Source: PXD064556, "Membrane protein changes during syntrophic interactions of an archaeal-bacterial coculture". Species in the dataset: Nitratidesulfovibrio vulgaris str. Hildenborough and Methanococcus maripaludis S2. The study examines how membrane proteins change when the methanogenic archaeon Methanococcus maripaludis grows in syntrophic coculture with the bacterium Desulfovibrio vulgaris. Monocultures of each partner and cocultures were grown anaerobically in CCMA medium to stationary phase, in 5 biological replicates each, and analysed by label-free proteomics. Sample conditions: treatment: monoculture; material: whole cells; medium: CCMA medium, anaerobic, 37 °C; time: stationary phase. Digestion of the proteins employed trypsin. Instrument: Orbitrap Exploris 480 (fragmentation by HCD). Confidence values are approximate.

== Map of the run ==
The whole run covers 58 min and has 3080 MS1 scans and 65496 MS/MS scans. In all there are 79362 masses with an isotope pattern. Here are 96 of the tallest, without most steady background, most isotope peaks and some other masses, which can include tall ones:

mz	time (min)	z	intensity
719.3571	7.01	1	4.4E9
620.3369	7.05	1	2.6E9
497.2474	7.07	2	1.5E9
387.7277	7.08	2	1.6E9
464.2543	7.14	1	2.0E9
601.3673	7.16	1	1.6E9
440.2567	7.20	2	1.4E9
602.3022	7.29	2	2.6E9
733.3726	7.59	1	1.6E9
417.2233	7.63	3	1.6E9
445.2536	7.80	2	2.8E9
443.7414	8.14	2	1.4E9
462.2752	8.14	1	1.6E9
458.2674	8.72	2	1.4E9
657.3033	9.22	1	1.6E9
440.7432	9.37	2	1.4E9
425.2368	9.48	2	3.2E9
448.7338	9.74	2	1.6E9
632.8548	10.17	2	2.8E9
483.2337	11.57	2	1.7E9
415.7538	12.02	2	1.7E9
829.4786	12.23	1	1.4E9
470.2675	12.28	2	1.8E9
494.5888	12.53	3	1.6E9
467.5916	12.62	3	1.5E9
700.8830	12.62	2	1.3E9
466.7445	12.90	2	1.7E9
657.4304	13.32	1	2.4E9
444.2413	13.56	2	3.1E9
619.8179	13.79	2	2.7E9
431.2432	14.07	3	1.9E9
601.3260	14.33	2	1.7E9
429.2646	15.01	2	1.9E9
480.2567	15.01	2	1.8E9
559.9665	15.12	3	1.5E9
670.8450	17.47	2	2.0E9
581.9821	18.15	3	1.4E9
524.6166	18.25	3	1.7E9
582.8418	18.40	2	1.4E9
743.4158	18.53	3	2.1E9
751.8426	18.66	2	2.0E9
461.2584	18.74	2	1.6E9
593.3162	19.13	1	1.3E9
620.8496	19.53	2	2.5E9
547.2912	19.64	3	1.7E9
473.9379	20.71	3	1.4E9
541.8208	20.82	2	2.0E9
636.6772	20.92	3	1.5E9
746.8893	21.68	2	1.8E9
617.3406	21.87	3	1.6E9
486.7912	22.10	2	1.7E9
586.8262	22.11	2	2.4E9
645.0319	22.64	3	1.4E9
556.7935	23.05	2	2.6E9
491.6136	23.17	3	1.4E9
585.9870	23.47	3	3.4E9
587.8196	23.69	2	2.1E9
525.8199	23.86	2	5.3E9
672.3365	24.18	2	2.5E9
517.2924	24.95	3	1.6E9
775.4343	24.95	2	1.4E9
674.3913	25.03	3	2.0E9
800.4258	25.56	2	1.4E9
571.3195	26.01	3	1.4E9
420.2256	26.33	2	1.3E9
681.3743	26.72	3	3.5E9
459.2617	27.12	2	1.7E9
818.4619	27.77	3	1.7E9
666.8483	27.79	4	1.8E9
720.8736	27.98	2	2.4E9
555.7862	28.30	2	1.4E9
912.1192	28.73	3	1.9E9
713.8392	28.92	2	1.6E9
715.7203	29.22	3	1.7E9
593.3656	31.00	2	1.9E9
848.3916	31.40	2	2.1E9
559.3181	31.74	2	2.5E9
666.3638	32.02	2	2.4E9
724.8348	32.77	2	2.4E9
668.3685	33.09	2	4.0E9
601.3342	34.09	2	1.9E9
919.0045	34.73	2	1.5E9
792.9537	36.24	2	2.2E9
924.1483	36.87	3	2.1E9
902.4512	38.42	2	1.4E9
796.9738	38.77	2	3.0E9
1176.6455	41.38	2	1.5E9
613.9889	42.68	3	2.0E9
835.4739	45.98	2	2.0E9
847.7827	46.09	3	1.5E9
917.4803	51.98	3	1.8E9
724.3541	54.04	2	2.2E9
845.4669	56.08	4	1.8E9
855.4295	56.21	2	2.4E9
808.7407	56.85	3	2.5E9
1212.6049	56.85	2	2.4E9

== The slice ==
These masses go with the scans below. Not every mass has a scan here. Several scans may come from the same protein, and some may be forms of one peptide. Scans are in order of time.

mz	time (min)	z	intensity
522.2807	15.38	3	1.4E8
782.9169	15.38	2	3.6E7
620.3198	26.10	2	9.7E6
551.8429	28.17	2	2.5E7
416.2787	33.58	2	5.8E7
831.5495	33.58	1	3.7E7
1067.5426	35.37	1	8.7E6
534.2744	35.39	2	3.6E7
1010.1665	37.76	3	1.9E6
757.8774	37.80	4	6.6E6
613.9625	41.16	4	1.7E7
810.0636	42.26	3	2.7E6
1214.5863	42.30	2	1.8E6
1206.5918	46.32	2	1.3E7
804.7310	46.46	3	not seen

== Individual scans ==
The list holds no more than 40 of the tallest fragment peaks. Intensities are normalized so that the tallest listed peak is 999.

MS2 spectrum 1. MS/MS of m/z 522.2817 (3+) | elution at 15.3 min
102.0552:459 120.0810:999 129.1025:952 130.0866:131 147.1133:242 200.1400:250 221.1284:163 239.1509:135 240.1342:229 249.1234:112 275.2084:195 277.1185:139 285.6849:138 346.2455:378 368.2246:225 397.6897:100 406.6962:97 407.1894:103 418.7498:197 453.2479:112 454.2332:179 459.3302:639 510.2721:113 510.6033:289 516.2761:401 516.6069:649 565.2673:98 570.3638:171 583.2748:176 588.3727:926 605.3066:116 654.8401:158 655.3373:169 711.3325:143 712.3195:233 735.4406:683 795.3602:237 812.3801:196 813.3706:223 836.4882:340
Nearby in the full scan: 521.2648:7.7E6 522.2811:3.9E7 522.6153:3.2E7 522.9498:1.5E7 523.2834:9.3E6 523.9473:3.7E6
Leading candidate: QKVDEETFEIAKK
Assignment confidence: high
Ions assigned: imm E (102.0552), b2-H2O 2+ (120.0810), y1-H2O (129.1025), y1-NH3 (130.0866), y1 (147.1133), internal AK (200.1400), internal TF-CO (221.1284), b2-H2O (239.1509), b2-NH3 (240.1342), internal TF (249.1234), y2 (275.2084), internal FE (277.1185), y5-H2O 2+ (285.6849), y3 (346.2455), y6 2+ (368.2246), b7-H2O 2+ (406.6962), b7-NH3 2+ (407.1894), y7 2+ (418.7498), b4-H2O (453.2479), b4-NH3 (454.2332), y4 (459.3302), parent-H2O 3+ (516.2761), parent-NH3 3+ (516.6069), y5-H2O (570.3638), b5-NH3 (583.2748), y5 (588.3727), y10 2+ (605.3066), y11 2+ (654.8401), y11 2+ M+1 (655.3373), b6-H2O (711.3325), b6-NH3 (712.3195), y6 (735.4406), b7-H2O (812.3801), b7-NH3 (813.3706), y7 (836.4882)

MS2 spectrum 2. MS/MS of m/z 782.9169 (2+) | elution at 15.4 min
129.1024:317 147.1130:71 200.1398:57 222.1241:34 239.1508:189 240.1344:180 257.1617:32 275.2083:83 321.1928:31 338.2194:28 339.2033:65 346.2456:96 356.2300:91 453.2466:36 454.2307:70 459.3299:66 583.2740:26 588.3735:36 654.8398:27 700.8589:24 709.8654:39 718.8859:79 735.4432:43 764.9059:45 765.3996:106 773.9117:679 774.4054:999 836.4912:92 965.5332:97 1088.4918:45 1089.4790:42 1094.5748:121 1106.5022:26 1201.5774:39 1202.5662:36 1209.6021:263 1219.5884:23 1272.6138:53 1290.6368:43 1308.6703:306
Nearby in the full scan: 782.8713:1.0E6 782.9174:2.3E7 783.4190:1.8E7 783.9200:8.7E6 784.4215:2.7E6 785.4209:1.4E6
Same neutral mass as scan 1, in a different charge state and at about the same time. Recurring here: scan 1's y1, y2, y3, y4, y5, y6, y7 and y11 2+.
Leading candidate: QKVDEETFEIAKK
Assignment confidence: high
Ions assigned: y1-H2O (129.1024), y1 (147.1130), internal AK (200.1398), b2-H2O (239.1508), b2-NH3 (240.1344), b2 (257.1617), y2 (275.2083), b3-H2O (338.2194), b3-NH3 (339.2033), y3 (346.2456), b3 (356.2300), b4-H2O (453.2466), b4-NH3 (454.2307), y4 (459.3299), b5-NH3 (583.2740), y5 (588.3735), y11 2+ (654.8398), b12-H2O 2+ (700.8589), b12 2+ (709.8654), y12 2+ (718.8859), y6 (735.4432), parent-H2O 2+ (773.9117), parent-NH3 2+ (774.4054), y7 (836.4912), y8 (965.5332), b9-H2O (1088.4918), b9-NH3 (1089.4790), y9 (1094.5748), b9 (1106.5022), b10-H2O (1201.5774), b10-NH3 (1202.5662), y10 (1209.6021), b10 (1219.5884), b11-H2O (1272.6138), y11 (1308.6703)

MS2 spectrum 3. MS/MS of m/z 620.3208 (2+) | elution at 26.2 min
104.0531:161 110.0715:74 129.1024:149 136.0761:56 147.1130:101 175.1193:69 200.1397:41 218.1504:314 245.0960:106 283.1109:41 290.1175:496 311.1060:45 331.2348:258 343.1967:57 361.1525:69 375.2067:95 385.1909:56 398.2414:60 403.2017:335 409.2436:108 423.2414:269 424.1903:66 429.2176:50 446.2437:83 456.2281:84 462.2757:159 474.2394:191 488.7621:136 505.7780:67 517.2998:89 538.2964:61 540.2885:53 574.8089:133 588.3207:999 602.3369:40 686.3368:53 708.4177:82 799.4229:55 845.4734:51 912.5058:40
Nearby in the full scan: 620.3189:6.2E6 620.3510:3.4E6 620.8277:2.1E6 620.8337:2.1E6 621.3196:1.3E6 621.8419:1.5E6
Leading candidate: M[+15.9949]YLIADWRR
Assignment confidence: fairly high
Ions assigned: imm M (104.0531), imm Y (136.0761), y1 (175.1193), a2 (283.1109), b2 (311.1060), b3 (424.1903), y3 (517.2998), y8-NH3 2+ (538.2964), parent-CH4SO 2+ (588.3207), y5-NH3 (686.3368), y6-NH3 (799.4229), y7-NH3 (912.5058)

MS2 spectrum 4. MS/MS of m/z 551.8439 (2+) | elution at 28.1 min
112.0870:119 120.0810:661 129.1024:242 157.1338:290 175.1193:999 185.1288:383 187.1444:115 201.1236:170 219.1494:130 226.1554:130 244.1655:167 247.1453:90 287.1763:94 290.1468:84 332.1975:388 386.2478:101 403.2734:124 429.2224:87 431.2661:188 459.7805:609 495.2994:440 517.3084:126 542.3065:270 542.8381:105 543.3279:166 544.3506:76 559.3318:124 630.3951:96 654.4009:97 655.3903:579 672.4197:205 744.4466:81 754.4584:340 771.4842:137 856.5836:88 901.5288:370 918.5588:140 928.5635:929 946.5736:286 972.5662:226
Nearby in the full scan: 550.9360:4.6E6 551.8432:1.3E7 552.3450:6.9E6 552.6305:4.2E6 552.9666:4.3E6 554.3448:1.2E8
Leading candidate: LAFVILRDR
Assignment confidence: high
Ions assigned: imm R-NH3 (112.0870), imm F (120.0810), a2 (157.1338), y1 (175.1193), b2 (185.1288), internal FV-CO (219.1494), internal FV (247.1453), y2 (290.1468), b3 (332.1975), y6 2+ (386.2478), a4 (403.2734), y3-NH3 (429.2224), b4 (431.2661), y7 2+ (459.7805), y8 2+ (495.2994), y4-NH3 (542.3065), parent-H2O 2+ (542.8381), parent-NH3 2+ (543.3279), b5 (544.3506), y4 (559.3318), y5-H2O (654.4009), y5-NH3 (655.3903), y5 (672.4197), y6-NH3 (754.4584), y6 (771.4842), y7-NH3 (901.5288), y7 (918.5588), b8 (928.5635), y8-NH3 (972.5662)

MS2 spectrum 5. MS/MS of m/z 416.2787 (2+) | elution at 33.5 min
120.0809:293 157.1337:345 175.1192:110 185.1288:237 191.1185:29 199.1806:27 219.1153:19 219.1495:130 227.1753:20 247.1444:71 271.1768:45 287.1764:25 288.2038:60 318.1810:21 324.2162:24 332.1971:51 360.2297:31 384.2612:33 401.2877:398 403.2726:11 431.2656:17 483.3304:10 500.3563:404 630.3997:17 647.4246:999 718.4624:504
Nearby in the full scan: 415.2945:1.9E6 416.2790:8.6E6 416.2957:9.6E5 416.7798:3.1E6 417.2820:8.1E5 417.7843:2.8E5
Against scan 4, this peptide measures about 271.13 Da lighter. Recurring here: that scan's b2, b3, b4 and y1. Shifted by that mass, divided by the ion's charge: that scan's y4 to 288.2038 (y2 here), y5 to 401.2877 (y3 here), y6 to 500.3563 (y4 here), y7 to 647.4246 (y5 here), y7 2+ to 324.2162 (y5 2+ here).
Leading candidate: LAFVILR
Assignment confidence: high
Ions assigned: imm F (120.0809), a2 (157.1337), y1 (175.1192), b2 (185.1288), internal AF-CO (191.1185), internal IL-CO (199.1806), internal AF (219.1153), internal FV-CO (219.1495), internal IL (227.1753), internal FV (247.1444), y2-NH3 (271.1768), y2 (288.2038), internal AFV (318.1810), y5 2+ (324.2162), b3 (332.1971), internal FVI (360.2297), y3-NH3 (384.2612), y3 (401.2877), a4 (403.2726), b4 (431.2656), y4-NH3 (483.3304), y4 (500.3563), y5-NH3 (630.3997), y5 (647.4246), y6 (718.4624)

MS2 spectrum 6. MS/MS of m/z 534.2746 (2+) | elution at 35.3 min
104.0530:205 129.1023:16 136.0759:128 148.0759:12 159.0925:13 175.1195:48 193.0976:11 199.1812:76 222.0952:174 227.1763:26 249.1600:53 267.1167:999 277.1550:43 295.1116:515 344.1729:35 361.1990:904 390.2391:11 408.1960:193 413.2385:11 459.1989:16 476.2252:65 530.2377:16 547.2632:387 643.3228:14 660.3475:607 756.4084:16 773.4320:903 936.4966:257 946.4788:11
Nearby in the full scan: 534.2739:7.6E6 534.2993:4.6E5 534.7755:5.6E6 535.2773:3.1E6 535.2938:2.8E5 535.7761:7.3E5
Leading candidate: MYLIADWR
Assignment confidence: high
Ions assigned: imm M (104.0530), imm Y (136.0759), imm W (159.0925), y1 (175.1195), internal LI-CO (199.1812), internal LI (227.1763), internal YL-CO (249.1600), a2 (267.1167), internal YL (277.1550), b2 (295.1116), y2-NH3 (344.1729), y2 (361.1990), internal YLI (390.2391), b3 (408.1960), internal LIAD (413.2385), y3-NH3 (459.1989), y3 (476.2252), y4-NH3 (530.2377), y4 (547.2632), y5-NH3 (643.3228), y5 (660.3475), y6-NH3 (756.4084), y6 (773.4320), y7 (936.4966)

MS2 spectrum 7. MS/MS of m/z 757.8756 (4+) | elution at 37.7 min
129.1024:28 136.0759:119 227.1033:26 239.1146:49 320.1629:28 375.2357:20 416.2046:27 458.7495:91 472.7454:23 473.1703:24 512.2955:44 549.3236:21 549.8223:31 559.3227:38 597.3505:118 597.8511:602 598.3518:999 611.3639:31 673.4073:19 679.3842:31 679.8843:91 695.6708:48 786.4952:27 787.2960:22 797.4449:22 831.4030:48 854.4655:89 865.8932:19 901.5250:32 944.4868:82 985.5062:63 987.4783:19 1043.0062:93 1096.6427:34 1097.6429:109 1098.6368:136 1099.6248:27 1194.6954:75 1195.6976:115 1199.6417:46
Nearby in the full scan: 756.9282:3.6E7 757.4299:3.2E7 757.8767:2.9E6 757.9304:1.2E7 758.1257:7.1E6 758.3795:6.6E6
Leading candidate: THYSKDVIPEMDGQEVTLMGWVHSIR
Assignment confidence: fairly high
Ions assigned: imm Y (136.0759), b2 (239.1146), y3 (375.2357), b7 2+ (416.2046), b8 2+ (472.7454), internal PEMD (473.1703), y4 (512.2955), y5 (611.3639), y18 3+ (695.6708), y6 (797.4449), b7 (831.4030), y7 (854.4655), b15 2+ (865.8932), b8 (944.4868), y8 (985.5062), y18 2+ (1043.0062), y10 (1199.6417)

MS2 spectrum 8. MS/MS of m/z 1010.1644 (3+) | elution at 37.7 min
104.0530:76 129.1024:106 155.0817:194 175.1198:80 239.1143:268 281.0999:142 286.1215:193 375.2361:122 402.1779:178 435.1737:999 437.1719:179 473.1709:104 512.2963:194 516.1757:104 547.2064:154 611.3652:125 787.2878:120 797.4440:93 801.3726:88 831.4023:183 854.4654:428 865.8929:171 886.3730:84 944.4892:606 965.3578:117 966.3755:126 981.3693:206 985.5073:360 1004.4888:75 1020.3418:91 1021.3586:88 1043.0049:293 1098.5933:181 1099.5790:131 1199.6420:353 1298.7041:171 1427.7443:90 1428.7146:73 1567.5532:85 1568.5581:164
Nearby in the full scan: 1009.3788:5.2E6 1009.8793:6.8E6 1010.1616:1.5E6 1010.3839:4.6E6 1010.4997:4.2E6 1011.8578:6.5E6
Same neutral mass as scan 7, at another charge and at about the same time. Recurring here: scan 7's y3, y4, y5, y6, y7, y8, y10 and y18 2+.
Leading candidate: THYSKDVIPEMDGQEVTLMGWVHSIR
Assignment confidence: high
Ions assigned: imm M (104.0530), y1 (175.1198), b2 (239.1143), y3 (375.2361), b3 (402.1779), internal PEMD (473.1709), y4 (512.2963), y5 (611.3652), y6 (797.4440), b14 2+ (801.3726), b7 (831.4023), y7 (854.4654), b15 2+ (865.8929), b8 (944.4892), y8 (985.5073), parent-NH3 3+ (1004.4888), y18 2+ (1043.0049), y9 (1098.5933), y10 (1199.6420), y11 (1298.7041), y12 (1427.7443)

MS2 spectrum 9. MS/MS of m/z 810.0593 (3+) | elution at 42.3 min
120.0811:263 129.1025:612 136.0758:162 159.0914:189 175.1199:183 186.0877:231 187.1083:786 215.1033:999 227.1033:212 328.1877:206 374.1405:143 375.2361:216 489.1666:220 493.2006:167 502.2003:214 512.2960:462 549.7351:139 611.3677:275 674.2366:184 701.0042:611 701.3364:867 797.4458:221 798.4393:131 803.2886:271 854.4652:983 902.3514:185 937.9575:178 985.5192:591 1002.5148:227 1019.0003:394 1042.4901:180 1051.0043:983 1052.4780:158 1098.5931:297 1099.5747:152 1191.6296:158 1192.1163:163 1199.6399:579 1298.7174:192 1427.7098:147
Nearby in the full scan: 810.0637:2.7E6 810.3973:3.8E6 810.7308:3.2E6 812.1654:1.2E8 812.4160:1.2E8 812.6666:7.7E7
Relative to scan 8, this peptide measures about 600.32 Da lighter. Shared peaks include scan 8's y4, y5, y6, y7, y8, y9, y10 and y11.
Leading candidate: DVIPEM[+15.9949]DGQEVTLMGWVHSIR
Assignment confidence: high
Ions assigned: imm W (159.0914), y1 (175.1199), internal GQ (186.0877), a2 (187.1083), b2 (215.1033), internal PE (227.1033), b3 (328.1877), internal PEM[+15.9949] (374.1405), y3 (375.2361), internal PEM[+15.9949]D (489.1666), y4 (512.2960), y5 (611.3677), y18 3+ (701.0042), y18 3+ M+1 (701.3364), y6 (797.4458), y7 (854.4652), y16 2+ (937.9575), y8 (985.5192), y18-CH4SO 2+ (1019.0003), y18-NH3 2+ (1042.4901), y18 2+ (1051.0043), y9 (1098.5931), y10 (1199.6399), y11 (1298.7174)

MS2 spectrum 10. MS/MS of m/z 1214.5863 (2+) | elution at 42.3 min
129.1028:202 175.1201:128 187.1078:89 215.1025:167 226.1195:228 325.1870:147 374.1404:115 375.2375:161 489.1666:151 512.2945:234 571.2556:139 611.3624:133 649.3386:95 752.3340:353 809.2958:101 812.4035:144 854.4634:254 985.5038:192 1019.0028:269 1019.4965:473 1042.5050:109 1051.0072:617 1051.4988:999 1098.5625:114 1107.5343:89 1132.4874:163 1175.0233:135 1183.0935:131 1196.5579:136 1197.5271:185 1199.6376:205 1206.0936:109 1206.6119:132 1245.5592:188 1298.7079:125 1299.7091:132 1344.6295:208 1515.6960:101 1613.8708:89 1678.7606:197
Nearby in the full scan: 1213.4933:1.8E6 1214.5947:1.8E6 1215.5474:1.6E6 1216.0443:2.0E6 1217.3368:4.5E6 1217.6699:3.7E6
Same neutral mass as scan 9, in a different charge state and at about the same time. Recurring here: scan 9's y3, y4, y5, y7, y8, y10, y11 and y18 2+.
Leading candidate: DVIPEM[+15.9949]DGQEVTLMGWVHSIR
Assignment confidence: high
Ions assigned: y1 (175.1201), a2 (187.1078), b2 (215.1025), internal PEM[+15.9949] (374.1404), y3 (375.2375), internal PEM[+15.9949]D (489.1666), y4 (512.2945), y5 (611.3624), y7 (854.4634), y8 (985.5038), y18-CH4SO 2+ (1019.0028), y18-CH4SO 2+ M+1 (1019.4965), y18 2+ (1051.0072), y19 2+ (1107.5343), y10 (1199.6376), y11 (1298.7079), y11 M+1 (1299.7091)

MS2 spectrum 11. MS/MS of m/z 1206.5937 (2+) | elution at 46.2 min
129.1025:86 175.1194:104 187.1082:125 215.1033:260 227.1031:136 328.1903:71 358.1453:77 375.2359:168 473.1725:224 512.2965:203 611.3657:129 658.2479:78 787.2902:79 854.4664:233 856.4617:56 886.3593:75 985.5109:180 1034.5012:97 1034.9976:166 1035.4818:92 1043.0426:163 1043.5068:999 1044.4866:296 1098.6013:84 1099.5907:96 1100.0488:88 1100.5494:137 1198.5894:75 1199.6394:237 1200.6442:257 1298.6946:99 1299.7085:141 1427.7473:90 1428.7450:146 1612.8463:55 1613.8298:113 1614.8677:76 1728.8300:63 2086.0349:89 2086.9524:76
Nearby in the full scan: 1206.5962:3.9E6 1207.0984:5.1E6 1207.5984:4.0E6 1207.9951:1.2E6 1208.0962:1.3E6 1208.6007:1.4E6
Against scan 9, the neutral mass is about 15.98 Da lighter. The peaks in common include scan 9's y1, y3, y4, y5, y7, y8, y9 and y10.
Leading candidate: DVIPEMDGQEVTLMGWVHSIR
Assignment confidence: high
Ions assigned: y1 (175.1194), a2 (187.1082), b2 (215.1033), b3 (328.1903), internal PEM (358.1453), y3 (375.2359), internal PEMD (473.1725), y4 (512.2965), y5 (611.3657), internal PEMDGQ (658.2479), y7 (854.4664), y8 (985.5109), y9 (1098.6013), y10 (1199.6394), y10 M+1 (1200.6442), y12 (1427.7473), y12 M+1 (1428.7450), y14 (1612.8463)

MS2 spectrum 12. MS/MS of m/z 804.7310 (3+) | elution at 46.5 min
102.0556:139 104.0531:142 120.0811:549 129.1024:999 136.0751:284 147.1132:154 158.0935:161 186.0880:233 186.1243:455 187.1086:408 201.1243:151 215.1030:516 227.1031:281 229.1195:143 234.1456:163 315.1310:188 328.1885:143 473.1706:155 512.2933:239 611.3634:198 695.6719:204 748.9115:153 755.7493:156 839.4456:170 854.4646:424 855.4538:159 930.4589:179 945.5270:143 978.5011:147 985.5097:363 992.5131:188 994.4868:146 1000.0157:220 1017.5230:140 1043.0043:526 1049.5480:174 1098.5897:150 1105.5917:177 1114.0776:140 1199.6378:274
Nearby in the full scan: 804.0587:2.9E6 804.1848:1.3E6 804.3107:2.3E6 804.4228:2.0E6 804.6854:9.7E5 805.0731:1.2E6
Same neutral mass as scan 11, in a different charge state and at about the same time. The peaks in common include scan 11's b2, b3, y4, y5, y7, y8, y9 and y10.
Leading candidate: DVIPEMDGQEVTLMGWVHSIR
Assignment confidence: fairly high
Ions assigned: imm E (102.0556), imm M (104.0531), y1-NH3 (158.0935), a2 (187.1086), b2 (215.1030), internal GQE (315.1310), b3 (328.1885), internal PEMD (473.1706), y4 (512.2933), y5 (611.3634), y18 3+ (695.6719), y7 (854.4646), y8 (985.5097), y18 2+ (1043.0043), y9 (1098.5897), y10 (1199.6378)

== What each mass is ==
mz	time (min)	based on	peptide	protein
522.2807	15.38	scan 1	QKVDEETFEIAKK	aspS
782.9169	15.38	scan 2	QKVDEETFEIAKK	aspS
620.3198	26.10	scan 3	M[+15.9949]YLIADWRR	aspS
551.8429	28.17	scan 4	LAFVILRDR	aspS
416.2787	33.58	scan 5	LAFVILR	aspS
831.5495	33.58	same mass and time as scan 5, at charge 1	LAFVILR	aspS
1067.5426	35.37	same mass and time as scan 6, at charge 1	MYLIADWR	aspS
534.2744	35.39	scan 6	MYLIADWR	aspS
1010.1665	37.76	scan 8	THYSKDVIPEMDGQEVTLMGWVHSIR	aspS
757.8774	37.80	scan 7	THYSKDVIPEMDGQEVTLMGWVHSIR	aspS
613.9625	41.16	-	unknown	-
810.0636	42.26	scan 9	DVIPEM[+15.9949]DGQEVTLMGWVHSIR	aspS
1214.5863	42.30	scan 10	DVIPEM[+15.9949]DGQEVTLMGWVHSIR	aspS
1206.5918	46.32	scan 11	DVIPEMDGQEVTLMGWVHSIR	aspS
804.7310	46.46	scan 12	DVIPEMDGQEVTLMGWVHSIR	aspS

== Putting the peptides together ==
- Scans 1, 2, 3, 4, 5, 6, 7, 8, 9, 10, 11 and 12: 7 peptides of Aspartate--tRNA(Asp/Asn) ligase (aspS, Q6LWU0). These scans cover residues 1-35, 40-48 and 59-71 of its 438 residues.